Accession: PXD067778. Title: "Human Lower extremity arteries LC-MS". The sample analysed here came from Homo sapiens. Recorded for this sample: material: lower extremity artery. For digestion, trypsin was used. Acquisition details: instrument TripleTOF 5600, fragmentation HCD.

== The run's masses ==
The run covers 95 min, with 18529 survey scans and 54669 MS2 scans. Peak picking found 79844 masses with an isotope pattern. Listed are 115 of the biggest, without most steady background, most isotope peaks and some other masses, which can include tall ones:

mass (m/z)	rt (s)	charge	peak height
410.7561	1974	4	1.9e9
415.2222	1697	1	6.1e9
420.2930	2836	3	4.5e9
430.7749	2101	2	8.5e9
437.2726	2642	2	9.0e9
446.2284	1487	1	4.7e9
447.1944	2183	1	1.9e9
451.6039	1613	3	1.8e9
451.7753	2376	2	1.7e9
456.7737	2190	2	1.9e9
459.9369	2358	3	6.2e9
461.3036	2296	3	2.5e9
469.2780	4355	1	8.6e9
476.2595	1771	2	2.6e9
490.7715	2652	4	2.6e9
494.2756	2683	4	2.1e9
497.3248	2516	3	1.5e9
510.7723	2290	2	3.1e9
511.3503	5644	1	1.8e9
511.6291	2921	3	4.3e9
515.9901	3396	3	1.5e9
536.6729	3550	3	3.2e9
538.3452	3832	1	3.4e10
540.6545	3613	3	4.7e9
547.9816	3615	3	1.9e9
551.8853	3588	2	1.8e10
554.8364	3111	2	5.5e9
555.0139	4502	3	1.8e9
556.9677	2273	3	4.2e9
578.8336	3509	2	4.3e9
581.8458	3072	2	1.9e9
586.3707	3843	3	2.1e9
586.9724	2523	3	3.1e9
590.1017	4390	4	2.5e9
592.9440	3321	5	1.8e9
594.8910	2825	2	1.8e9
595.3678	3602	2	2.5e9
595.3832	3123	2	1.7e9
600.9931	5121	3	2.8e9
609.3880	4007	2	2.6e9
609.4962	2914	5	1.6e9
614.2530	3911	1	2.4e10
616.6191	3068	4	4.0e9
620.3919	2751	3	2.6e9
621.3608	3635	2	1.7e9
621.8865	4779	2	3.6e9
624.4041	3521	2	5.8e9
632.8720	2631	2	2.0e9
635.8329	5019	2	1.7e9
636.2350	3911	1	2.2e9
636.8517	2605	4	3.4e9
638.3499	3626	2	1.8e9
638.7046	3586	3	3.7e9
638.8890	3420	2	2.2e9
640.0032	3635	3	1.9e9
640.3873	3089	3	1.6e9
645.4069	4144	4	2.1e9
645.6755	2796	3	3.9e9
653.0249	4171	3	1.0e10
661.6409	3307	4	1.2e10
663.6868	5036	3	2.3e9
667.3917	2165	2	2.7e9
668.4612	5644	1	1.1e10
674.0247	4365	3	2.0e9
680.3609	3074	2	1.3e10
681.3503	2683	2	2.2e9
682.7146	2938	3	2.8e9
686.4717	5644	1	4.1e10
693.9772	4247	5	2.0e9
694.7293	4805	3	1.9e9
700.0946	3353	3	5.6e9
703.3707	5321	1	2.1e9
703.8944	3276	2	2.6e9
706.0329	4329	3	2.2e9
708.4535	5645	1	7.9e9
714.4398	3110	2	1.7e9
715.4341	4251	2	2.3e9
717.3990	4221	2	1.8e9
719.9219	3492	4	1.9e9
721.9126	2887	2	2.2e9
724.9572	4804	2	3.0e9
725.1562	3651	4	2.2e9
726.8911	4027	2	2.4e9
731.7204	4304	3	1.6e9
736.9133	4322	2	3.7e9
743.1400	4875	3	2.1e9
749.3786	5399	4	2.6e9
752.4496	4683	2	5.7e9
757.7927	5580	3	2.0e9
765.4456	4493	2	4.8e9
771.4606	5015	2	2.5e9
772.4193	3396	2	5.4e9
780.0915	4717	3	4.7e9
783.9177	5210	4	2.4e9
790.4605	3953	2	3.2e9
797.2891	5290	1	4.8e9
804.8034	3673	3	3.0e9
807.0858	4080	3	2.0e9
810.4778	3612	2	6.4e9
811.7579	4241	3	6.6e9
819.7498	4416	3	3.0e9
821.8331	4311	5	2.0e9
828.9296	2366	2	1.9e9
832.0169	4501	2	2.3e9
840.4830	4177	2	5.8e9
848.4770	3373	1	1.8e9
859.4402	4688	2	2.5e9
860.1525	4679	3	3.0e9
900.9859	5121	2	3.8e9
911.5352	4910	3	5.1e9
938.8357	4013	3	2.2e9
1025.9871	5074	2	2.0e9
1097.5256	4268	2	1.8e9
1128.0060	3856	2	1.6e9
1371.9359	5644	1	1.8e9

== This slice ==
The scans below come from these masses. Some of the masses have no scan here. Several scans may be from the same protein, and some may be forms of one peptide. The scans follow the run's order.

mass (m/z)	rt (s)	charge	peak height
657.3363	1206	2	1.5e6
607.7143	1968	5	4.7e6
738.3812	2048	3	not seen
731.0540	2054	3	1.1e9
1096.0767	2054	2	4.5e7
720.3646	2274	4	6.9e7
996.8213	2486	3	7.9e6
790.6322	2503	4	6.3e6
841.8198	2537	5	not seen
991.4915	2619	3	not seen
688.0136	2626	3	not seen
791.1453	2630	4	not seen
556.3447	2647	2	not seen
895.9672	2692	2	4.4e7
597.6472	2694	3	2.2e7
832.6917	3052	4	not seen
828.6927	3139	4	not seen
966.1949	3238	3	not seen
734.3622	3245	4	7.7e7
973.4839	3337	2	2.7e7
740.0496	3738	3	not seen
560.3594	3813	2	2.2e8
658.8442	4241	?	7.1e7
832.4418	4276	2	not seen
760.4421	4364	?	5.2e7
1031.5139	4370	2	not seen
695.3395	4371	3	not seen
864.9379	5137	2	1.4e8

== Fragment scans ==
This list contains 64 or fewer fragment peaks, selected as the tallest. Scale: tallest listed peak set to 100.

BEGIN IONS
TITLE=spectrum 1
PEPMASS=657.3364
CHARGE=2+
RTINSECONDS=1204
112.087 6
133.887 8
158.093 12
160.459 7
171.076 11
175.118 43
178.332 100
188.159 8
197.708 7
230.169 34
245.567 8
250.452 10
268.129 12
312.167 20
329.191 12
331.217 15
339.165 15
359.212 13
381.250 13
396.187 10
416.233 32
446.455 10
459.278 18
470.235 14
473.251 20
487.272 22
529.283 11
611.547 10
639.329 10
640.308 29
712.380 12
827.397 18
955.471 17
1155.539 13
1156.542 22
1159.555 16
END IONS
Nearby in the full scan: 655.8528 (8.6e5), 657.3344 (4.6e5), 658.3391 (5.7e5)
Annotation:
m/z 175.118: y1+
m/z 230.169: cleaved tag
m/z 416.233: b2+
m/z 487.272: b3+
m/z 312.167: y3-NH3+
m/z 827.397: y9+
m/z 459.278: a3+
m/z 331.217: a1+
m/z 359.212: b1+
m/z 712.380: b6+
m/z 158.093: y1-NH3+
m/z 329.191: y3+
m/z 112.087: R-NH3 immonium
Call: (tmt)-EGAPGAEGSPGR (99%)
Protein: Collagen alpha-1(I) chain (COL1A1, P02452)

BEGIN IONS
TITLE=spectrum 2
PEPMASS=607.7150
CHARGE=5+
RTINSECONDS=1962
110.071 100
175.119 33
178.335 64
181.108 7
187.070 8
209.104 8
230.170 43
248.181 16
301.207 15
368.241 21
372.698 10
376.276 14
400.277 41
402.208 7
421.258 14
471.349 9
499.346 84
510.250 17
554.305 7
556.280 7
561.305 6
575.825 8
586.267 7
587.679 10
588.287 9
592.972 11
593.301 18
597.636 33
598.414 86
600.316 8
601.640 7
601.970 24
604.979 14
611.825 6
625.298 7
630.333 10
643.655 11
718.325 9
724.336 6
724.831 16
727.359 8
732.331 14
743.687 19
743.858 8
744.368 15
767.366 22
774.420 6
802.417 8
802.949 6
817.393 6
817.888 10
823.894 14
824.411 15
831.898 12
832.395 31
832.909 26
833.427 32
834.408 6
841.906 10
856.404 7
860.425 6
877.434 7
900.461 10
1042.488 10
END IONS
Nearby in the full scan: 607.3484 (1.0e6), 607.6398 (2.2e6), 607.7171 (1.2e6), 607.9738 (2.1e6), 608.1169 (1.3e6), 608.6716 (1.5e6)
Annotation:
m/z 110.071: H immonium
m/z 598.414: b4+
m/z 499.346: b3+
m/z 230.170: cleaved tag
m/z 400.277: b2+
m/z 175.119: y1+
m/z 767.366: y23+++
m/z 368.241: b5++
m/z 743.687: y22+++
m/z 593.301: b16+++ iso1
m/z 301.207: b1+
m/z 604.979: y18+++
m/z 592.972: b16+++
m/z 841.906: y17-NH3++
m/z 372.698: y7++
m/z 471.349: a3+
m/z 743.858: y15++
m/z 802.417: b22+++
m/z 187.070: internal-GE
m/z 727.359: y7-NH3+
m/z 209.104: internal-HA
m/z 856.404: y8-NH3+
m/z 554.305: b9++
m/z 181.108: internal-HA-CO
m/z 611.825: b10++
Call: (tmt)-AVVVHAGEDDLGRGGNQASVENGNAGRR (90%)
Protein: Extracellular superoxide dismutase [Cu-Zn] (SOD3, P08294)

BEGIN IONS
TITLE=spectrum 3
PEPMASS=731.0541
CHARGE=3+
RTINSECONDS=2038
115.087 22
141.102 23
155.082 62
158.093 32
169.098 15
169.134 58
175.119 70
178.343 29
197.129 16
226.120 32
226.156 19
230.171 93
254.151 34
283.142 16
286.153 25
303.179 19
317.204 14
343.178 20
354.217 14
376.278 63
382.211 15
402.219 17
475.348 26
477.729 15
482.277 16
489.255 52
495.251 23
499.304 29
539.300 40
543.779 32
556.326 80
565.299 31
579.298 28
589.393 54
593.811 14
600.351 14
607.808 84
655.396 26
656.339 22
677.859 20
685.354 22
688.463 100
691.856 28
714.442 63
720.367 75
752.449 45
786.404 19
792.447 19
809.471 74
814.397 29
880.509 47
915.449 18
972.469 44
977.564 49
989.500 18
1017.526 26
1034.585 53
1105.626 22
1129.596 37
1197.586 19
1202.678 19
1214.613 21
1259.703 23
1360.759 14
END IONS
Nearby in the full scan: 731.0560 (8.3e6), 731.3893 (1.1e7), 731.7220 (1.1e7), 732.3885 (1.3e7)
Annotation:
m/z 230.171: cleaved tag
m/z 607.808: b11++
m/z 556.326: y6+
m/z 720.367: b14++
m/z 809.471: y9+
m/z 175.119: y1+
m/z 155.082: internal-GP
m/z 169.134: internal-PV-CO
m/z 1034.585: y12+
m/z 489.255: b3+
m/z 977.564: y11+
m/z 880.509: y10+
m/z 752.449: y8+
m/z 972.469: b8-NH3+
m/z 539.300: y6-NH3+
m/z 254.151: internal-GPV
m/z 158.093: y1-NH3+
m/z 543.779: b9++
m/z 226.120: internal-GPA
m/z 814.397: b6-NH3+
m/z 499.304: y5+
m/z 579.298: b10++
m/z 691.856: b13++
m/z 655.396: y7+
m/z 286.153: y3-NH3+
m/z 495.251: b8++
m/z 1259.703: y15+
m/z 141.102: internal-PA-CO
m/z 685.354: b5-NH3+
m/z 1105.626: y13+
m/z 656.339: b12++
m/z 1214.613: b11+
m/z 343.178: b5-NH3++
m/z 792.447: y9-NH3+
m/z 303.179: y3+
m/z 1202.678: y14+
m/z 1197.586: b11-NH3+
m/z 915.449: b7-NH3+
m/z 989.500: b8+
m/z 482.277: y5-NH3+
m/z 283.142: internal-GPAG
m/z 197.129: internal-PV
m/z 169.098: internal-PA
m/z 317.204: b1+
m/z 1360.759: y16+
Call: (tmt)-SGDRGETGPAGPAGPVGPVGAR (99%)
Protein: Collagen alpha-1(I) chain (COL1A1, P02452)

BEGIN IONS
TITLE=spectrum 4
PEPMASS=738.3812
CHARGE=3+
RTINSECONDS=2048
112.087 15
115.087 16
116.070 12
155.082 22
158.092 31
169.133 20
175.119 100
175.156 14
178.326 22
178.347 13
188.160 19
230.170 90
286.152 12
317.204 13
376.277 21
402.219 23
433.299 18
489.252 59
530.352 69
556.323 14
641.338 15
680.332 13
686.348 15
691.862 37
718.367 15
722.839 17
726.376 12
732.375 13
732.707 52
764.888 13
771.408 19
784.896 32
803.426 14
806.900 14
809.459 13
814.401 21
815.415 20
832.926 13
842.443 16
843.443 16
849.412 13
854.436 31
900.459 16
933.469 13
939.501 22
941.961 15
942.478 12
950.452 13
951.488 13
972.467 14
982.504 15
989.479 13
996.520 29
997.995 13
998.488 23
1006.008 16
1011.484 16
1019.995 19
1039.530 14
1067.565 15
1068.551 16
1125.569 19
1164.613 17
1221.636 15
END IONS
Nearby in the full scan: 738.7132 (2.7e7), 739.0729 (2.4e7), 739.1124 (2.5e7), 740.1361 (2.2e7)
Annotation: no ion series assigned
Call: none found

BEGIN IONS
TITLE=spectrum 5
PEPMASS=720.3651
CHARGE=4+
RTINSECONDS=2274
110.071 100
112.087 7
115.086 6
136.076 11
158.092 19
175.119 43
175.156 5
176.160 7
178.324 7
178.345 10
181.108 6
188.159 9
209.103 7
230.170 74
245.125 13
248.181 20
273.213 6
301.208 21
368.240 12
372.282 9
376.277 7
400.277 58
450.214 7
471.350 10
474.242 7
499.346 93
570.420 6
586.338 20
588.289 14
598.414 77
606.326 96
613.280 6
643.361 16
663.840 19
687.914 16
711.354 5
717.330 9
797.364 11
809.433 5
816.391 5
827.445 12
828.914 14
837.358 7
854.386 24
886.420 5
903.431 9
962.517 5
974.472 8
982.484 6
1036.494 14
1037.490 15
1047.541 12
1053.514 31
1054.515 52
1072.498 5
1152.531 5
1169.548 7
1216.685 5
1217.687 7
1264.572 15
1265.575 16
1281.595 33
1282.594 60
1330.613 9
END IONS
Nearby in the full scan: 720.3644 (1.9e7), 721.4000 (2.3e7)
Relative to scan 2, this peptide measures about 156.11 Da lighter. The peaks in common include that scan's b1+, b2+, b3+, b4+, b5++ and y1+.
Annotation:
m/z 110.071: H immonium
m/z 499.346: b3+
m/z 598.414: b4+
m/z 230.170: cleaved tag
m/z 400.277: b2+
m/z 175.119: y1+
m/z 301.208: b1+
m/z 158.092: y1-NH3+
m/z 828.914: y17++
m/z 588.289: y6+
m/z 368.240: b5++
m/z 471.350: a3+
m/z 903.431: y9+
m/z 372.282: a2+
m/z 1330.613: y14+
m/z 717.330: y7+
m/z 974.472: y10+
m/z 112.087: R-NH3 immonium
m/z 209.103: internal-HA
m/z 474.242: y5+
m/z 570.420: a4+
m/z 181.108: internal-HA-CO
m/z 273.213: a1+
m/z 886.420: y18++
m/z 816.391: y8+
m/z 1072.498: y22++
Call: (tmt)-AVVVHAGEDDLGRGGNQASVENGNAGR (99%)
Protein: Extracellular superoxide dismutase [Cu-Zn] (SOD3, P08294)

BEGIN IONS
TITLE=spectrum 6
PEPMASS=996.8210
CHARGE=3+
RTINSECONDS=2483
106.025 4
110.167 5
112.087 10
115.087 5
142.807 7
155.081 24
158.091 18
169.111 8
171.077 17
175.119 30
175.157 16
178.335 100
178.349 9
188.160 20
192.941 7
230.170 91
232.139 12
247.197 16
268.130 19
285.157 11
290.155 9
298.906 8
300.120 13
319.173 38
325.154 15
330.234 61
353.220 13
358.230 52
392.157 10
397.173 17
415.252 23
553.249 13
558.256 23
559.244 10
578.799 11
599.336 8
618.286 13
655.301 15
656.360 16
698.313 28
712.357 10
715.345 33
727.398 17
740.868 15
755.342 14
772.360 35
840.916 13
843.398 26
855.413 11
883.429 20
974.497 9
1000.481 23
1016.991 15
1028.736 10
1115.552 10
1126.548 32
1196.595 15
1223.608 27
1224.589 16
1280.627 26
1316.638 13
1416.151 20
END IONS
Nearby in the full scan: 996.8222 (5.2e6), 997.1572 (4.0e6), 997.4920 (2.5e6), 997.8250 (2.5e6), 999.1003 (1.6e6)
Annotation:
m/z 230.170: cleaved tag
m/z 330.234: a1+
m/z 358.230: b1+
m/z 319.173: y3+
m/z 772.360: y8+
m/z 715.345: y7+
m/z 1126.548: y12+
m/z 175.119: y1+
m/z 698.313: y7-NH3+
m/z 1223.608: y13+
m/z 1280.627: y14+
m/z 843.398: y9+
m/z 155.081: internal-GP
m/z 1000.481: b9+
m/z 415.252: b2+
m/z 883.429: b17++
m/z 268.130: internal-GPP(ox)
m/z 158.091: y1-NH3+
m/z 397.173: internal-PP(ox)GE
m/z 171.077: internal-P(ox)G
m/z 727.398: b6+
m/z 656.360: b5+
m/z 325.154: internal-GPP(ox)G
m/z 1016.991: b20++
m/z 740.868: b14++
m/z 1196.595: b11-NH3+
m/z 755.342: y8-NH3+
m/z 553.249: internal-PP(ox)GPMG
m/z 300.120: internal-P(ox)GE
m/z 618.286: y6+
m/z 232.139: y2+
m/z 578.799: b10++
m/z 112.087: R-NH3 immonium
m/z 712.357: b13++
m/z 599.336: b4+
Call: (tmt)-QGPSGASGERGPP(ox)GPMGPP(ox)GLAGPP(ox)GESGR (70%); something unlisted (30%)
Protein: Collagen alpha-1(I) chain (COL1A1, P02452), if the peptide is right

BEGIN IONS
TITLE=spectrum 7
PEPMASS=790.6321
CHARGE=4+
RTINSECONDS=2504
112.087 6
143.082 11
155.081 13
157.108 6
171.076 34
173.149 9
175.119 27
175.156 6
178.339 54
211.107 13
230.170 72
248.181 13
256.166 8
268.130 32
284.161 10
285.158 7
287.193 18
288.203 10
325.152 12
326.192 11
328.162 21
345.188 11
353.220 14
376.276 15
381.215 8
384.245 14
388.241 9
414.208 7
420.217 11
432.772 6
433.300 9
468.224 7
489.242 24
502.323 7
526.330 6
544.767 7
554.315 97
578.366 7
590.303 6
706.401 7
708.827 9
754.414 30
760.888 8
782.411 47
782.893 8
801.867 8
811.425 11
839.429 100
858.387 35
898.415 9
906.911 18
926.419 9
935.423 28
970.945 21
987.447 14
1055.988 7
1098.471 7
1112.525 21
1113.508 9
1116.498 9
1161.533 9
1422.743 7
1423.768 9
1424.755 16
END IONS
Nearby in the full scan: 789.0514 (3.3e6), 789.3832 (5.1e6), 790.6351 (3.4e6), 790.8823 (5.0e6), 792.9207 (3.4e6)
Annotation:
m/z 839.429: b7+
m/z 554.315: b4+
m/z 230.170: cleaved tag
m/z 782.411: b6+
m/z 858.387: y18++
m/z 171.076: internal-P(ox)G
m/z 268.130: internal-PP(ox)G
m/z 754.414: a6+
m/z 935.423: y20++
m/z 175.119: y1+
m/z 489.242: y5+
m/z 328.162: y3-NH3+
m/z 1112.525: y24++
m/z 970.945: y21++
m/z 287.193: b1+
m/z 906.911: y19++
m/z 987.447: y11+
m/z 384.245: b2+
m/z 211.107: internal-PP(ox)
m/z 155.081: internal-GP
m/z 325.152: internal-GPP(ox)G
m/z 345.188: y3+
m/z 143.082: internal-P(ox)G-CO
m/z 284.161: internal-P(ox)GL
m/z 926.419: y20-H2O++
m/z 708.827: y15++
m/z 1116.498: y12+
m/z 381.215: internal-PP(ox)GL
m/z 801.867: y17++
m/z 414.208: y4-H2O+
m/z 1098.471: y12-H2O+
m/z 1055.988: y23++
m/z 157.108: y1-H2O+
m/z 112.087: R-NH3 immonium
Call: (tmt)-GPP(ox)GPMGPP(ox)GLAGPP(ox)GESGREGAP(ox)GAEGSP(ox)GR (70%); something unlisted (30%)
Protein: Collagen alpha-1(I) chain (COL1A1, P02452), if the peptide is right

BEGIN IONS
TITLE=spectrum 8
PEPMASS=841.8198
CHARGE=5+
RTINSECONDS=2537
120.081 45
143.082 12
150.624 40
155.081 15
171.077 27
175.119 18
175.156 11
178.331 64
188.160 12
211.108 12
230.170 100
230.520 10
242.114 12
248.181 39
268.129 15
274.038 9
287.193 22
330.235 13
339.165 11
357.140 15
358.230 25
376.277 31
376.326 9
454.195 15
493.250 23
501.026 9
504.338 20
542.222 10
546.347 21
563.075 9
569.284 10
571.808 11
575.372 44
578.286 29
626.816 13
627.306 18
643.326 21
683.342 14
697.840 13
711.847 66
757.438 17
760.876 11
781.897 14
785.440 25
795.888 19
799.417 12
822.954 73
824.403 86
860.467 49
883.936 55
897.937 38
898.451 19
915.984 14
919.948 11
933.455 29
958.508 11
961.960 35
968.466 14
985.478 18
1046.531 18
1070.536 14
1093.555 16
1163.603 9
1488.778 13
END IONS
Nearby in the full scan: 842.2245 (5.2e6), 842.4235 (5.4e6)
Annotation:
m/z 230.170: cleaved tag
m/z 824.403: b16++
m/z 822.954: y13++
m/z 711.847: b13++
m/z 860.467: y7+
m/z 120.081: F immonium
m/z 575.372: y4+
m/z 897.937: b17++
m/z 961.960: b19++
m/z 376.277: y1+
m/z 578.286: b10++
m/z 933.455: b18++
m/z 171.077: internal-P(ox)G
m/z 785.440: internal-P(ox)GAK(tmt)GE
m/z 358.230: b2+
m/z 493.250: b8++
m/z 287.193: b1+
m/z 643.326: b5+
m/z 504.338: y3+
m/z 795.888: b15++
m/z 1046.531: y9+
m/z 1093.555: y19++
m/z 155.081: internal-GP
m/z 357.140: internal-AP(ox)GD
m/z 268.129: internal-P(ox)GP
m/z 454.195: internal-PP(ox)GAD
m/z 683.342: b12++
m/z 968.466: b8-NH3+
m/z 330.235: a2+
m/z 626.816: b11++
m/z 242.114: internal-QP(ox)
m/z 211.108: internal-PP(ox)
m/z 143.082: internal-P(ox)G-CO
m/z 339.165: internal-P(ox)GPA
m/z 569.284: b10-H2O++
m/z 542.222: internal-P(ox)GADGQ
Call: (tmt)-GAP(ox)GDRGEP(ox)GPP(ox)GPAGFAGPP(ox)GADGQP(ox)GAK(tmt)GEP(ox)GDAGAK(tmt) (70%); something unlisted (30%)
Protein: Collagen alpha-1(I) chain (COL1A1, P02452), if the peptide is right

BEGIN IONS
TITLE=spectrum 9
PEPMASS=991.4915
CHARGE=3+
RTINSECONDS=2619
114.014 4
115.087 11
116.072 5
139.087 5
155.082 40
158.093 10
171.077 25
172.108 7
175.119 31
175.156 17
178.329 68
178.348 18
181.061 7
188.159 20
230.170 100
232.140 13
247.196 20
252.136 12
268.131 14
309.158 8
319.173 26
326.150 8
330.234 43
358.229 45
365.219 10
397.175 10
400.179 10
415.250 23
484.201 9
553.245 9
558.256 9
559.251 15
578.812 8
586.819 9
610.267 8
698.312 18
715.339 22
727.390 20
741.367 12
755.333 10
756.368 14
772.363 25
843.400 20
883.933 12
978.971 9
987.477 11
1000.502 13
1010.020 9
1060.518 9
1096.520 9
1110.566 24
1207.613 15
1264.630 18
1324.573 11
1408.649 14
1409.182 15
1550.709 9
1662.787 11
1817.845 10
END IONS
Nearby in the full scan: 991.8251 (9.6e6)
Annotation:
m/z 230.170: cleaved tag
m/z 358.229: b1+
m/z 330.234: a1+
m/z 175.119: y1+
m/z 319.173: y3+
m/z 772.363: y8+
m/z 1110.566: y12+
m/z 415.250: b2+
m/z 715.339: y7+
m/z 727.390: b6+
m/z 843.400: y9+
m/z 698.312: y7-NH3+
m/z 1264.630: y14+
m/z 1207.613: y13+
m/z 268.131: internal-GPP(ox)
m/z 232.140: y2+
m/z 1000.502: b9+
m/z 252.136: internal-GPP
m/z 1662.787: y18+
m/z 755.333: y8-NH3+
m/z 365.219: internal-PPGL
m/z 397.175: internal-PP(ox)GE
m/z 158.093: y1-NH3+
m/z 484.201: internal-PP(ox)GES
m/z 553.245: internal-PP(ox)GPMG
m/z 309.158: internal-GPPG
Call: (tmt)-QGPSGASGERGPP(ox)GPMGPPGLAGPP(ox)GESGR (30%); something unlisted (70%)
Protein: Collagen alpha-1(I) chain (COL1A1, P02452), if the peptide is right

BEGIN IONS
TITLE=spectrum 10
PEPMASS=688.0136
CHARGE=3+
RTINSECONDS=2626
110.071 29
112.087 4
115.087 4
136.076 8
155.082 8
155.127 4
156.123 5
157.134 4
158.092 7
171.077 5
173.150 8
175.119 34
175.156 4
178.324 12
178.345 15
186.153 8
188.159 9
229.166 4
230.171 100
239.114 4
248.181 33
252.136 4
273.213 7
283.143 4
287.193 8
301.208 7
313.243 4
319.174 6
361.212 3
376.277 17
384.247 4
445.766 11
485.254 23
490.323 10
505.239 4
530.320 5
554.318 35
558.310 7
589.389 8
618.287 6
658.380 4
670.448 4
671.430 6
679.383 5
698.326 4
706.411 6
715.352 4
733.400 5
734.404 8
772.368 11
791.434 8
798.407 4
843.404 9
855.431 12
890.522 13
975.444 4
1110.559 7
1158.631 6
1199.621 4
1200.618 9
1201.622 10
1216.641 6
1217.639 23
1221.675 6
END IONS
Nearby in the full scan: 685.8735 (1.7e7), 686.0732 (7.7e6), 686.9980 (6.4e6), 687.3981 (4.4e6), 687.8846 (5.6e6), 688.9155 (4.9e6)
Annotation:
m/z 230.171: cleaved tag
m/z 554.318: b4+
m/z 175.119: y1+
m/z 855.431: b7+
m/z 772.368: y8+
m/z 1201.622: b11-H2O+
m/z 843.404: y9+
m/z 734.404: b6-CH4SO+
m/z 791.434: b7-CH4SO+
m/z 287.193: b1+
m/z 158.092: y1-NH3+
m/z 1110.559: y12+
m/z 618.287: y6+
m/z 319.174: y3+
m/z 252.136: internal-GPP
m/z 384.247: b2+
m/z 798.407: b6+
m/z 715.352: y7+
m/z 505.239: y5+
m/z 112.087: R-NH3 immonium
Call: (tmt)-GPP(ox)GPM(ox)GPPGLAGPP(ox)GESGR (40%); (tmt)-GPP(ox)GP(ox)MGPPGLAGPP(ox)GESGR (30%); something unlisted (30%)
Protein: Collagen alpha-1(I) chain (COL1A1, P02452), if the peptide is right

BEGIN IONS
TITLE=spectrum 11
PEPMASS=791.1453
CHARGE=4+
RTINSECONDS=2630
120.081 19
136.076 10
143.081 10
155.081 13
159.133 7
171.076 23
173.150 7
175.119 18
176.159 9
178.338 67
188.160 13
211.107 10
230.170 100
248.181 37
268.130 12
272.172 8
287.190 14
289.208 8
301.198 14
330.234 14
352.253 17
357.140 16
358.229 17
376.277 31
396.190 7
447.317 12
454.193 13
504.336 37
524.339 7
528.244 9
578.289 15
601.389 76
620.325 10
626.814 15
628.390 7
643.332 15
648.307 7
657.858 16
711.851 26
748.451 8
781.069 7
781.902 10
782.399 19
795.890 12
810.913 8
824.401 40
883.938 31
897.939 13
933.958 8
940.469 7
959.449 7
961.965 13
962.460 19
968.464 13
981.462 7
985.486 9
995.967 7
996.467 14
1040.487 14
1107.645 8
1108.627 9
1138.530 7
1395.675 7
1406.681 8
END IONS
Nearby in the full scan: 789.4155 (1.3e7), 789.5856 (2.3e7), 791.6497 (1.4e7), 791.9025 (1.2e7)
Annotation:
m/z 230.170: cleaved tag
m/z 601.389: y4+
m/z 824.401: b16++
m/z 504.336: y3+
m/z 376.277: y1+
m/z 711.851: b13++
m/z 171.076: internal-P(ox)G
m/z 120.081: F immonium
m/z 962.460: b19++ iso1
m/z 782.399: b6-NH3+
m/z 358.229: b2+
m/z 357.140: internal-AP(ox)GD
m/z 626.814: b11++
m/z 578.289: b10++
m/z 643.332: b5+
m/z 330.234: a2+
m/z 301.198: y4++
m/z 287.190: b1+
m/z 897.939: b17++
m/z 968.464: b8-NH3+
m/z 454.193: internal-PP(ox)GAD
m/z 155.081: internal-GP
m/z 961.965: b19++
m/z 268.130: internal-P(ox)GP
m/z 447.317: y2+
m/z 795.890: b15++
m/z 211.107: internal-PP(ox)
m/z 143.081: internal-P(ox)G-CO
m/z 620.325: y11++
m/z 985.486: b8+
m/z 1138.530: b10-NH3+
m/z 396.190: internal-P(ox)GPAG
Call: (tmt)-GAP(ox)GDRGEP(ox)GPP(ox)GPAGFAGPP(ox)GADGQPGAK(tmt) (70%); something unlisted (30%)
Protein: Collagen alpha-1(I) chain (COL1A1, P02452), if the peptide is right

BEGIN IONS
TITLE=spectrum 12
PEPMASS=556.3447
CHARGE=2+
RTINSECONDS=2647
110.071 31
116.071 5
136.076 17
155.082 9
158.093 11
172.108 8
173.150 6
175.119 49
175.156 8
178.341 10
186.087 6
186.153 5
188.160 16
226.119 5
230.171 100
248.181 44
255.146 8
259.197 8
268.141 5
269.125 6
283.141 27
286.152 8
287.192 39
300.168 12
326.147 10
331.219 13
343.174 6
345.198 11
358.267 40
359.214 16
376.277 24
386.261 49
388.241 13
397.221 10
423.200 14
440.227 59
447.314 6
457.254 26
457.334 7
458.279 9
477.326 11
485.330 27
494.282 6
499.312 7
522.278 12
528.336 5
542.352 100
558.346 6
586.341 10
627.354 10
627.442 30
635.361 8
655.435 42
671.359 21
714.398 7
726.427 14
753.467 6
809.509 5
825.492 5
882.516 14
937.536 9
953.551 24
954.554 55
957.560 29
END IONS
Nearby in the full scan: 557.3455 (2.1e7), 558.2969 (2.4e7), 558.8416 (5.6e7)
Annotation:
m/z 230.171: cleaved tag
m/z 542.352: b4+
m/z 440.227: y4-NH3+
m/z 386.261: b2+
m/z 175.119: y1+
m/z 655.435: b5+
m/z 358.267: a2+
m/z 287.192: b1+
m/z 627.442: a5+
m/z 485.330: b3+
m/z 283.141: internal-PGQ
m/z 457.254: y4+
m/z 726.427: y7+
m/z 158.093: y1-NH3+
m/z 627.354: y6+
m/z 155.082: internal-PG
m/z 259.197: a1+
m/z 286.152: y2-NH3+
m/z 457.334: a3+
m/z 343.174: y3-NH3+
m/z 186.087: internal-GQ
m/z 809.509: b7+
m/z 825.492: y8+
Call: (tmt)-GVVGLPGQR (99%)
Protein: Collagen alpha-1(I) chain (COL1A1, P02452)

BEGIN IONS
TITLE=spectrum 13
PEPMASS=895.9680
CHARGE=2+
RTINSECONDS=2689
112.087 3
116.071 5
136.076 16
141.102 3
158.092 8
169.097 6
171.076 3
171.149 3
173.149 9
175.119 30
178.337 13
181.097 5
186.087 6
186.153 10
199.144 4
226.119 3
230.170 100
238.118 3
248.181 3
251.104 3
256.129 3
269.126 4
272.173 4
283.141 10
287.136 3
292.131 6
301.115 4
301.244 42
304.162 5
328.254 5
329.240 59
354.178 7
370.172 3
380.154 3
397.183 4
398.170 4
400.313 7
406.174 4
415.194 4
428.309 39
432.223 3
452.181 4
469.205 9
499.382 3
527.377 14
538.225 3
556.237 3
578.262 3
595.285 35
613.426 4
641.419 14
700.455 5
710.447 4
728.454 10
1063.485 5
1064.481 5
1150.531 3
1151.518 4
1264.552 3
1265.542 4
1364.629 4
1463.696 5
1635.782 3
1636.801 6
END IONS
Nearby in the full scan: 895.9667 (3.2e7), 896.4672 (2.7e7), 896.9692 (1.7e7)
Annotation:
m/z 230.170: cleaved tag
m/z 329.240: b1+
m/z 301.244: a1+
m/z 428.309: b2+
m/z 595.285: y4+
m/z 175.119: y1+
m/z 136.076: Y immonium
m/z 641.419: b4+
m/z 527.377: b3+
m/z 728.454: b5+
m/z 283.141: internal-PAN
m/z 469.205: internal-PANAD
m/z 158.092: y1-NH3+
m/z 354.178: internal-PANA
m/z 400.313: a2+
m/z 292.131: internal-YQ
m/z 186.087: internal-AN
m/z 169.097: internal-PA
m/z 1064.481: y9+ iso1
m/z 1063.485: y9+
m/z 304.162: y2+
m/z 700.455: a5+
m/z 415.194: y3-NH3+
m/z 710.447: b5-H2O+
m/z 199.144: internal-VV
m/z 301.115: internal-NAD
m/z 613.426: a4+
m/z 370.172: internal-NSPA
m/z 112.087: R-NH3 immonium
m/z 578.262: y4-NH3+
m/z 238.118: internal-SPA-H2O
m/z 287.136: y2-NH3+
m/z 141.102: internal-PA-CO
m/z 256.129: internal-SPA
m/z 499.382: a3+
m/z 1264.552: y11+
m/z 432.223: y3+
m/z 171.149: internal-VV-CO
Call: (tmt)-VVVNSPANADYQER (99%)
Protein: Isoform 2 of LIM domain-binding protein 3 (LDB3, O75112-2)

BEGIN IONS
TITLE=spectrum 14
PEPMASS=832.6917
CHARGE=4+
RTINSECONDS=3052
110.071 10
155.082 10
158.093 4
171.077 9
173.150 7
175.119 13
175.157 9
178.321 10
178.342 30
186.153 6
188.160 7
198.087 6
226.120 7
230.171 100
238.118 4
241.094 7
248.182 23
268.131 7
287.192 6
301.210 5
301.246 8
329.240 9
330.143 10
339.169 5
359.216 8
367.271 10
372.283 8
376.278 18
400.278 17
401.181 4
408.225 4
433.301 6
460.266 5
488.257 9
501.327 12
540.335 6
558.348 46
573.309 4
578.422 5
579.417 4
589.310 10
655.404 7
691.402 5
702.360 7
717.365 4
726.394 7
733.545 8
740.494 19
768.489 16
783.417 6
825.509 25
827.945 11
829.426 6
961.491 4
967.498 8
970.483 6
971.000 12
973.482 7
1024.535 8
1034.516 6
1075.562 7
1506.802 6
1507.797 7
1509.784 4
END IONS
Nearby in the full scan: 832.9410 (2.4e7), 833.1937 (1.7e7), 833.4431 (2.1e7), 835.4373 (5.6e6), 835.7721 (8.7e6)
Annotation:
m/z 230.171: cleaved tag
m/z 558.348: b4+
m/z 825.509: b7+
m/z 740.494: a6+
m/z 400.278: b2+
m/z 768.489: b6+
m/z 175.119: y1+
m/z 501.327: b3+
m/z 827.945: y16++
m/z 967.498: y11+
m/z 1024.535: y12+
m/z 372.283: a2+
m/z 226.120: internal-GPA
m/z 655.404: b5+
m/z 268.131: internal-GPP(ox)
m/z 726.394: y8+
m/z 1034.516: y21++
m/z 287.192: b1+
m/z 829.426: internal-P(ox)GDK(tmt)GE
m/z 970.483: y19++
m/z 540.335: b4-H2O+
m/z 783.417: y9+
m/z 339.169: internal-P(ox)GPA
m/z 158.093: y1-NH3+
m/z 961.491: y19-H2O++
Call: (tmt)-GLTGPIGPP(ox)GPAGAP(ox)GDK(tmt)GESGPSGPAGPTGAR (35%); something unlisted (65%)
Protein: Collagen alpha-1(I) chain (COL1A1, P02452), if the peptide is right

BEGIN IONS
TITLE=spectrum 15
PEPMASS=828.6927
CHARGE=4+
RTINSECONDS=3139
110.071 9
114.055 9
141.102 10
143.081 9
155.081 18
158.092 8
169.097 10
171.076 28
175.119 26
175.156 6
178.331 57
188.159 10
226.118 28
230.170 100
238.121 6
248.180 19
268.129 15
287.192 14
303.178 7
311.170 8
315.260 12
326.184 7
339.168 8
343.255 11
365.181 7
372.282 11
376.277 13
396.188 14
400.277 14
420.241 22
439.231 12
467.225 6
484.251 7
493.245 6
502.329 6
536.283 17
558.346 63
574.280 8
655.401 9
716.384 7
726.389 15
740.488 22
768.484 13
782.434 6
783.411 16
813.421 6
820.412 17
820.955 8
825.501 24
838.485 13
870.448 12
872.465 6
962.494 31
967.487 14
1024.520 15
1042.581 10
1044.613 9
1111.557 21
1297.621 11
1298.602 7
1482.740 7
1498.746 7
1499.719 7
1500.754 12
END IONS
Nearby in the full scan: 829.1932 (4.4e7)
Annotation:
m/z 230.170: cleaved tag
m/z 558.346: b4+
m/z 962.494: y19++
m/z 226.118: internal-GPA
m/z 175.119: y1+
m/z 825.501: b7+
m/z 740.488: a6+
m/z 1111.557: y13+
m/z 783.411: y9+
m/z 268.129: internal-GPP(ox)
m/z 1024.520: y12+
m/z 726.389: y8+
m/z 400.277: b2+
m/z 396.188: internal-P(ox)GPAG
m/z 967.487: y11+
m/z 287.192: b1+
m/z 768.484: b6+
m/z 870.448: y10+
m/z 372.282: a2+
m/z 1297.621: y15+
m/z 655.401: b5+
m/z 158.092: y1-NH3+
m/z 339.168: internal-P(ox)GPA
m/z 365.181: internal-PP(ox)GP
m/z 484.251: y11++
m/z 303.178: y3+
m/z 467.225: internal-P(ox)GPAGA
m/z 493.245: internal-PP(ox)GPAG
Call: (tmt)-GLTGPIGPP(ox)GPAGAPGDK(tmt)GESGPSGPAGPTGAR (60%); something unlisted (40%)
Protein: Collagen alpha-1(I) chain (COL1A1, P02452), if the peptide is right

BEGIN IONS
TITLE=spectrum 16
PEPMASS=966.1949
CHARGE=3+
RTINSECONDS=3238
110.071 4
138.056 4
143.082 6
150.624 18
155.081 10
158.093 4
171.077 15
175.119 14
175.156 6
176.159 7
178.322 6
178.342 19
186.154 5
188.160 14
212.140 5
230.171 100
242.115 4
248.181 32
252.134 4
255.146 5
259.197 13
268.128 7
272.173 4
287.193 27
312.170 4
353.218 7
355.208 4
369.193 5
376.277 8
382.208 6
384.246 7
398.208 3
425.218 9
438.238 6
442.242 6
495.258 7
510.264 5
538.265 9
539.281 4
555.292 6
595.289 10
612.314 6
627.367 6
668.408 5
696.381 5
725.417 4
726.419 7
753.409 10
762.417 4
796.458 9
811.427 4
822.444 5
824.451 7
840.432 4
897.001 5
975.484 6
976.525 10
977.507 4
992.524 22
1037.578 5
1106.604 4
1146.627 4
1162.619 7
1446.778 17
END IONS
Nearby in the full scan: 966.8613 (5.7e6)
Annotation:
m/z 230.171: cleaved tag
m/z 287.193: b1+
m/z 992.524: y10+
m/z 1446.778: y15+
m/z 175.119: y1+
m/z 259.197: a1+
m/z 595.289: y6-NH3+
m/z 753.409: b7+
m/z 425.218: y4-NH3+
m/z 796.458: a8+
m/z 538.265: y5-NH3+
m/z 824.451: b8+
m/z 268.128: internal-P(ox)GP
m/z 384.246: b2+
m/z 1162.619: y12+
m/z 442.242: y4+
m/z 627.367: internal-PGK(tmt)D
m/z 555.292: y5+
m/z 975.484: y10-NH3+
m/z 612.314: y6+
m/z 438.238: internal-P(ox)GPIG
m/z 255.146: y2-NH3+
m/z 822.444: y8+
m/z 696.381: b6+
m/z 312.170: y3-NH3+
m/z 242.115: internal-PGS
m/z 252.134: internal-PPG
m/z 725.417: a7+
m/z 272.173: y2+
m/z 158.093: y1-NH3+
m/z 398.208: internal-NGLP(ox)
Call: (tmt)-GPPGSAGAPGK(tmt)DGLNGLP(ox)GPIGP(ox)P(ox)GPR (70%); something unlisted (30%)
Protein: Collagen alpha-1(I) chain (COL1A1, P02452), if the peptide is right

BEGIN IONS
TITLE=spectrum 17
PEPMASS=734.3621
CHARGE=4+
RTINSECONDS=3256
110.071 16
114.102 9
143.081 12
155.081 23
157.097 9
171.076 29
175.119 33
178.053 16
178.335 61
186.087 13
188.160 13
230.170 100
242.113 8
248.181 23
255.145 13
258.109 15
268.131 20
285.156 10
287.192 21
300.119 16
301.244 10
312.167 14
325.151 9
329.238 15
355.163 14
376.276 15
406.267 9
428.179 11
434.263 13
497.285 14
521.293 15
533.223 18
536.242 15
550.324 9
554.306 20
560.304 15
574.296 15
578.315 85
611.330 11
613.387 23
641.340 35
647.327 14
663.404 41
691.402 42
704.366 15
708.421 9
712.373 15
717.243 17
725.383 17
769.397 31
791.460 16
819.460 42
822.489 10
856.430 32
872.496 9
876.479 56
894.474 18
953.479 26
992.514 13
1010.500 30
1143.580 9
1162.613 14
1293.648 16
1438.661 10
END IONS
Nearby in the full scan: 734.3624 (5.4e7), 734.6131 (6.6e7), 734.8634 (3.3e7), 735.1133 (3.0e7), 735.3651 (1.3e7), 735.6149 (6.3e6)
Annotation:
m/z 230.170: cleaved tag
m/z 578.315: b4+
m/z 876.479: b7+
m/z 691.402: b5+
m/z 819.460: b6+
m/z 663.404: a5+
m/z 641.340: y7+
m/z 175.119: y1+
m/z 856.430: y10+
m/z 769.397: y9+
m/z 1010.500: y12+
m/z 171.076: internal-P(ox)G
m/z 953.479: y11+
m/z 155.081: internal-GP
m/z 287.192: b1+
m/z 268.131: internal-GPP(ox)
m/z 554.306: y6+
m/z 791.460: a6+
m/z 300.119: internal-P(ox)GE
m/z 258.109: internal-EQ
m/z 521.293: b3+
m/z 560.304: b4-H2O+
m/z 712.373: y8+
m/z 355.163: internal-PP(ox)GS
m/z 312.167: y3-NH3+
m/z 497.285: y5+
m/z 186.087: internal-QG
m/z 255.145: y2-NH3+
m/z 434.263: b2+
m/z 143.081: internal-P(ox)G-CO
m/z 428.179: internal-P(ox)GEQ
m/z 550.324: a4+
m/z 406.267: a2+
m/z 325.151: internal-GPP(ox)G
m/z 242.113: internal-GPS
Call: (tmt)-GFSGLQGPP(ox)GPP(ox)GSP(ox)GEQGPSGASGPAGPR (50%); something unlisted (50%)
Protein: Collagen alpha-1(I) chain (COL1A1, P02452), if the peptide is right

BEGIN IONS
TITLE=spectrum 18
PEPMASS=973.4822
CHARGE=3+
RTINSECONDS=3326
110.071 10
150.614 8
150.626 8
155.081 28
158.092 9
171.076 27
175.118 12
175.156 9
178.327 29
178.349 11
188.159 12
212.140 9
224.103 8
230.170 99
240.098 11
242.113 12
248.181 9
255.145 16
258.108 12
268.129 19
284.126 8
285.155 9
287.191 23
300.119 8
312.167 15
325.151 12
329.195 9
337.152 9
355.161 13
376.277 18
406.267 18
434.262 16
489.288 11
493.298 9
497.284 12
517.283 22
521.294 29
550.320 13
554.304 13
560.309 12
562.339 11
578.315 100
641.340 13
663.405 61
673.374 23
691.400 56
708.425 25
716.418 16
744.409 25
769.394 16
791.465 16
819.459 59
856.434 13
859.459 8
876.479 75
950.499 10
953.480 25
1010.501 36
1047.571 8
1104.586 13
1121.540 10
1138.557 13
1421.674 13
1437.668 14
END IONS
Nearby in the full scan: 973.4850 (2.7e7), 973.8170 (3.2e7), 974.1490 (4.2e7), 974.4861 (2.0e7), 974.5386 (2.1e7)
Annotation:
m/z 578.315: b4+
m/z 230.170: cleaved tag
m/z 876.479: b7+
m/z 663.405: a5+
m/z 819.459: b6+
m/z 691.400: b5+
m/z 1010.501: y12+
m/z 521.294: b3+
m/z 155.081: internal-GP
m/z 171.076: internal-P(ox)G
m/z 953.480: y11+
m/z 287.191: b1+
m/z 268.129: internal-GPP(ox)
m/z 406.267: a2+
m/z 434.262: b2+
m/z 255.145: y2-NH3+
m/z 769.394: y9+
m/z 791.465: a6+
m/z 312.167: y3-NH3+
m/z 856.434: y10+
m/z 1421.674: y16+
m/z 1138.557: y13+
m/z 641.340: y7+
m/z 550.320: a4+
m/z 355.161: internal-PP(ox)GS
m/z 554.304: y6+
m/z 325.151: internal-GPP(ox)G
m/z 560.309: b4-H2O+
m/z 258.108: internal-EQ
m/z 242.113: internal-GSP
m/z 175.118: y1+
m/z 497.284: y5+
m/z 240.098: internal-EQ-H2O
m/z 1121.540: y13-NH3+
m/z 158.092: y1-NH3+
m/z 329.195: y3+
m/z 493.298: a3+
m/z 224.103: internal-GSP-H2O
m/z 284.126: internal-PGE
m/z 859.459: b7-NH3+
Call: (tmt)-GFSGLQGPP(ox)GPP(ox)GSPGEQGPSGASGPAGPR (25%); (tmt)-GFSGLQGPP(ox)GPPGSP(ox)GEQGPSGASGPAGPR (20%); (tmt)-GFSGLQGPPGPP(ox)GSP(ox)GEQGPSGASGPAGPR (20%); something unlisted (35%)
Protein: Collagen alpha-1(I) chain (COL1A1, P02452), if the peptide is right

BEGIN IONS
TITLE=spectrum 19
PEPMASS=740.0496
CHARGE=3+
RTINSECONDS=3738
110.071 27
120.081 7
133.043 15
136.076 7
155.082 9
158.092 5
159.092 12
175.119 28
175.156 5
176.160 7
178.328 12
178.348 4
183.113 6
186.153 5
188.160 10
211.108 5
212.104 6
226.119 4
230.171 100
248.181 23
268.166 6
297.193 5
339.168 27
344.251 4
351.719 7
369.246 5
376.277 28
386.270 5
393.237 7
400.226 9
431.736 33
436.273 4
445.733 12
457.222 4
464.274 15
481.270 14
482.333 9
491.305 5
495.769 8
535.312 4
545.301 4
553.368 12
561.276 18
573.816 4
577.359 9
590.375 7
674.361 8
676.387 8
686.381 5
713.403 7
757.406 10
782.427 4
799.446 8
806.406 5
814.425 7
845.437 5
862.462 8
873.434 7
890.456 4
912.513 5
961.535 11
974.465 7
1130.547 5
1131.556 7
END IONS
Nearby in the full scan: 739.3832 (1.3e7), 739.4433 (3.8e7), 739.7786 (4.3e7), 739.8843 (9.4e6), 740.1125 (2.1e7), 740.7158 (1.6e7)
Annotation:
m/z 230.171: cleaved tag
m/z 175.119: y1+
m/z 133.043: C(cam) immonium
m/z 159.092: W immonium
m/z 445.733: b5++
m/z 553.368: b3-NH3+
m/z 757.406: y6+
m/z 482.333: b2-NH3+
m/z 862.462: a5+
m/z 814.425: y7+
m/z 713.403: b4-NH3+
m/z 974.465: y8+
m/z 873.434: b5-NH3+
m/z 386.270: b1+
m/z 158.092: y1-NH3+
m/z 1130.547: y10+
m/z 890.456: b5+
Call: (tmt)-RLAC(cam)C(cam)VVGVC(cam)GPGLWER (90%)
Protein: Extracellular superoxide dismutase [Cu-Zn] (SOD3, P08294)

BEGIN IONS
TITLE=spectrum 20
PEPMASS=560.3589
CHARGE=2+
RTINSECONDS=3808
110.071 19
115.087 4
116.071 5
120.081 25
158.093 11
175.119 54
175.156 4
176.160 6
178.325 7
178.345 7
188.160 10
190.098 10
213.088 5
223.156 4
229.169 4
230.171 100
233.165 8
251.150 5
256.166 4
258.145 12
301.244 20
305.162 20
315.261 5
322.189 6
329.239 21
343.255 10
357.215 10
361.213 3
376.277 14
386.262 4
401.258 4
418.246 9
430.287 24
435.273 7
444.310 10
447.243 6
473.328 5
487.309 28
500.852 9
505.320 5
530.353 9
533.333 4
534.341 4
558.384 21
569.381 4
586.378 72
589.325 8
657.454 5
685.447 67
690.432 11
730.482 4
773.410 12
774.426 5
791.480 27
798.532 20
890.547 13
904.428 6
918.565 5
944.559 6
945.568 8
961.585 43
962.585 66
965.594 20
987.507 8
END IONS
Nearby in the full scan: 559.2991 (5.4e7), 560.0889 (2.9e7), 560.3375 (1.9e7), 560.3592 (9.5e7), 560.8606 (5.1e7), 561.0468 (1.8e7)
Annotation:
m/z 230.171: cleaved tag
m/z 586.378: b4+
m/z 685.447: b5+
m/z 175.119: y1+
m/z 487.309: b3+
m/z 791.480: y7+
m/z 120.081: F immonium
m/z 430.287: b2+
m/z 558.384: a4+
m/z 329.239: b1+
m/z 301.244: a1+
m/z 305.162: y2-NH3+
m/z 798.532: b6+
m/z 258.145: internal-TGV
m/z 158.093: y1-NH3+
m/z 690.432: y6+
m/z 357.215: internal-TGVV
m/z 418.246: y3-NH3+
m/z 435.273: y3+
m/z 322.189: y2+
m/z 657.454: a5+
m/z 534.341: y4+
m/z 256.166: internal-GVV
Call: (tmt)-VTGVVLFR (99%)
Protein: Extracellular superoxide dismutase [Cu-Zn] (SOD3, P08294)

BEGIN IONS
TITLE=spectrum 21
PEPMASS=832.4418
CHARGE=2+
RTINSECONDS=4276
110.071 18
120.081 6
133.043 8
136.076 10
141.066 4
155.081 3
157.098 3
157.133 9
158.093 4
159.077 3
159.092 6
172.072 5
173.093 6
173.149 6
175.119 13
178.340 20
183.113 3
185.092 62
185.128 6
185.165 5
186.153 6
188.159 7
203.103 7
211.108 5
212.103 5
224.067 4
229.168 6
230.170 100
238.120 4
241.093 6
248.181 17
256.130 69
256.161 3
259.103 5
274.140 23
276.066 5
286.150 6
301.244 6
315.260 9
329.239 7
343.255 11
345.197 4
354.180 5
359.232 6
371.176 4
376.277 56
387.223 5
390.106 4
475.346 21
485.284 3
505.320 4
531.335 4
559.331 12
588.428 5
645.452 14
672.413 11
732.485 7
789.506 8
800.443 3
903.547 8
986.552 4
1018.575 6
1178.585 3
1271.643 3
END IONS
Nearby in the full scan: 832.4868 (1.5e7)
Annotation:
m/z 230.170: cleaved tag
m/z 175.119: y1+
m/z 559.331: b3+
m/z 672.413: b4+
m/z 329.239: b1+
m/z 286.150: y2-NH3+
m/z 159.092: W immonium
m/z 301.244: a1+
m/z 531.335: a3+
m/z 986.552: b6+
m/z 158.093: y1-NH3+
m/z 485.284: y4-CH4SO+
m/z 800.443: precursor-CH4SO++
m/z 1271.643: y10-CH4SO+
Call: (tmt)-VTEIWQEVM(ox)QR (90%)
Protein: Extracellular superoxide dismutase [Cu-Zn] (SOD3, P08294)

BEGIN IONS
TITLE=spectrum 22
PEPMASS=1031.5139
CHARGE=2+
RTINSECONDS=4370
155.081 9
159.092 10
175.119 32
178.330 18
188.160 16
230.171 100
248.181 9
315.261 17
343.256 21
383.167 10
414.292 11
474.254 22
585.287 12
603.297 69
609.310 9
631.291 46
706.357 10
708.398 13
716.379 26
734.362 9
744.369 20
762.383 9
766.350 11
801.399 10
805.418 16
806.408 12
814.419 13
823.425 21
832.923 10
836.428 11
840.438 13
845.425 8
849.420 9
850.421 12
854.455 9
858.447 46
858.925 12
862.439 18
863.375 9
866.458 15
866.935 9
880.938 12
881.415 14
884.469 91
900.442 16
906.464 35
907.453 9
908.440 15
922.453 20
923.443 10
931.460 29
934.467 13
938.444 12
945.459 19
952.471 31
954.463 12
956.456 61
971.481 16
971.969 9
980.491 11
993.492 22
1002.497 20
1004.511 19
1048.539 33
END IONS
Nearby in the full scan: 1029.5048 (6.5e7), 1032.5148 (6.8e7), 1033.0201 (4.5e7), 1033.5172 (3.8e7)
Annotation:
m/z 230.171: cleaved tag
m/z 956.456: y8-H2O+
m/z 175.119: y1+
m/z 343.256: b1+
m/z 315.261: a1+
m/z 814.419: y7+
m/z 414.292: b2+
m/z 706.357: a4+
m/z 159.092: W immonium
m/z 734.362: b4+
Call: (tmt)-LAC(cam)C(cam)VVGVC(cam)GPGLWER (35%); something unlisted (65%)
Protein: Extracellular superoxide dismutase [Cu-Zn] (SOD3, P08294), if the peptide is right

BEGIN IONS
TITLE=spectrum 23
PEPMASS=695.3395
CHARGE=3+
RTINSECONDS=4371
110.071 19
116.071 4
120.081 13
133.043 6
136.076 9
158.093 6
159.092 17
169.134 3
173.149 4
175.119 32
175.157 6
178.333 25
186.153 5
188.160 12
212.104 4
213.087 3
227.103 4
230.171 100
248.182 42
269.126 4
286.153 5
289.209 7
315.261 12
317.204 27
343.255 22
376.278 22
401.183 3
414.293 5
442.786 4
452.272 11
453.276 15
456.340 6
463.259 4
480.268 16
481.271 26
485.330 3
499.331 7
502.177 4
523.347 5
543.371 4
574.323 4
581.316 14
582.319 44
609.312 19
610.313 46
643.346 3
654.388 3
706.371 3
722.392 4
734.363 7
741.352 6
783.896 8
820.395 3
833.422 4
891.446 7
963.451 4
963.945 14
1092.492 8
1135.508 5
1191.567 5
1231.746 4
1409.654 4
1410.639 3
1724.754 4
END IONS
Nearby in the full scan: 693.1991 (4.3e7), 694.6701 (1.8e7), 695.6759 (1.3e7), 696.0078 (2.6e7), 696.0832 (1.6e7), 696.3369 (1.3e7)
Annotation:
m/z 230.171: cleaved tag
m/z 175.119: y1+
m/z 343.255: b1+
m/z 159.092: W immonium
m/z 315.261: a1+
m/z 133.043: C(cam) immonium
m/z 158.093: y1-NH3+
m/z 1135.508: y10-NH3+
m/z 414.293: b2+
m/z 574.323: b3+
m/z 833.422: b5+
Call: (tmt)-LAC(cam)C(cam)VVGVC(cam)GPGLWER plus a sodium ion in place of a proton (+21.982 Da), site not determined (40%); something unlisted (60%)
Protein: Extracellular superoxide dismutase [Cu-Zn] (SOD3, P08294), if the peptide is right

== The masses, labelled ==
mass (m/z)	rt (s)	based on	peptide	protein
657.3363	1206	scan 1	(tmt)-EGAPGAEGSPGR	COL1A1
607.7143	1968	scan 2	(tmt)-AVVVHAGEDDLGRGGNQASVENGNAGRR	SOD3
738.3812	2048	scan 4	unknown	-
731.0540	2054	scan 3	(tmt)-SGDRGETGPAGPAGPVGPVGAR	COL1A1
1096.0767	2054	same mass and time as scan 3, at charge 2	(tmt)-SGDRGETGPAGPAGPVGPVGAR	COL1A1
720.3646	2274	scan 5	(tmt)-AVVVHAGEDDLGRGGNQASVENGNAGR	SOD3
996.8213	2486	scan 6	(tmt)-QGPSGASGERGPP(ox)GPMGPP(ox)GLAGPP(ox)GESGR (uncertain)	COL1A1, if the peptide is right
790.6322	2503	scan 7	(tmt)-GPP(ox)GPMGPP(ox)GLAGPP(ox)GESGREGAP(ox)GAEGSP(ox)GR (uncertain)	COL1A1, if the peptide is right
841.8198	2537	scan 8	(tmt)-GAP(ox)GDRGEP(ox)GPP(ox)GPAGFAGPP(ox)GADGQP(ox)GAK(tmt)GEP(ox)GDAGAK(tmt) (uncertain)	COL1A1, if the peptide is right
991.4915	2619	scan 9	(tmt)-QGPSGASGERGPP(ox)GPMGPPGLAGPP(ox)GESGR (only a guess)	COL1A1, if the peptide is right
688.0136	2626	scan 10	(tmt)-GPP(ox)GPM(ox)GPPGLAGPP(ox)GESGR (only a guess)	COL1A1, if the peptide is right
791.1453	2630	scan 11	(tmt)-GAP(ox)GDRGEP(ox)GPP(ox)GPAGFAGPP(ox)GADGQPGAK(tmt) (uncertain)	COL1A1, if the peptide is right
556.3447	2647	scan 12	(tmt)-GVVGLPGQR	COL1A1
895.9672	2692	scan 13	(tmt)-VVVNSPANADYQER	LDB3
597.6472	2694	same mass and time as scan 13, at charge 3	(tmt)-VVVNSPANADYQER	LDB3
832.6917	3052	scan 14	(tmt)-GLTGPIGPP(ox)GPAGAP(ox)GDK(tmt)GESGPSGPAGPTGAR (only a guess)	COL1A1, if the peptide is right
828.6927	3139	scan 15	(tmt)-GLTGPIGPP(ox)GPAGAPGDK(tmt)GESGPSGPAGPTGAR (uncertain)	COL1A1, if the peptide is right
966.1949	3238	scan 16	(tmt)-GPPGSAGAPGK(tmt)DGLNGLP(ox)GPIGP(ox)P(ox)GPR (uncertain)	COL1A1, if the peptide is right
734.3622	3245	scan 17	(tmt)-GFSGLQGPP(ox)GPP(ox)GSP(ox)GEQGPSGASGPAGPR (uncertain)	COL1A1, if the peptide is right
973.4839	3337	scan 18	(tmt)-GFSGLQGPP(ox)GPP(ox)GSPGEQGPSGASGPAGPR (only a guess)	COL1A1, if the peptide is right
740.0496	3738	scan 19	(tmt)-RLAC(cam)C(cam)VVGVC(cam)GPGLWER	SOD3
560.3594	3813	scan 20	(tmt)-VTGVVLFR	SOD3
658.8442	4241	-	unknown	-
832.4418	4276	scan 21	(tmt)-VTEIWQEVM(ox)QR	SOD3
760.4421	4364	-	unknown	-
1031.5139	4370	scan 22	(tmt)-LAC(cam)C(cam)VVGVC(cam)GPGLWER (only a guess)	SOD3, if the peptide is right
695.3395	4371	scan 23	(tmt)-LAC(cam)C(cam)VVGVC(cam)GPGLWER and a sodium ion in place of a proton (+21.982 Da), position not fixed by the fragments (only a guess)	SOD3, if the peptide is right
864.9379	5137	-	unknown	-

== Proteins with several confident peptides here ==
- Scans 1, 3 and 12: 3 peptides of Collagen alpha-1(I) chain (COL1A1, P02452). These scans cover residues 959-967, 1015-1026 and 1063-1084 of its 1464 residues. Scans 6, 7, 8, 9, 10, 11, 14, 15, 16, 17 and 18 may belong here too.
- Scans 2, 5, 19, 20 and 21: 5 peptides of Extracellular superoxide dismutase [Cu-Zn] (SOD3, P08294). These scans cover residues 42-52, 78-85 and 177-220 of its 240 residues. Scans 22 and 23 may belong here too.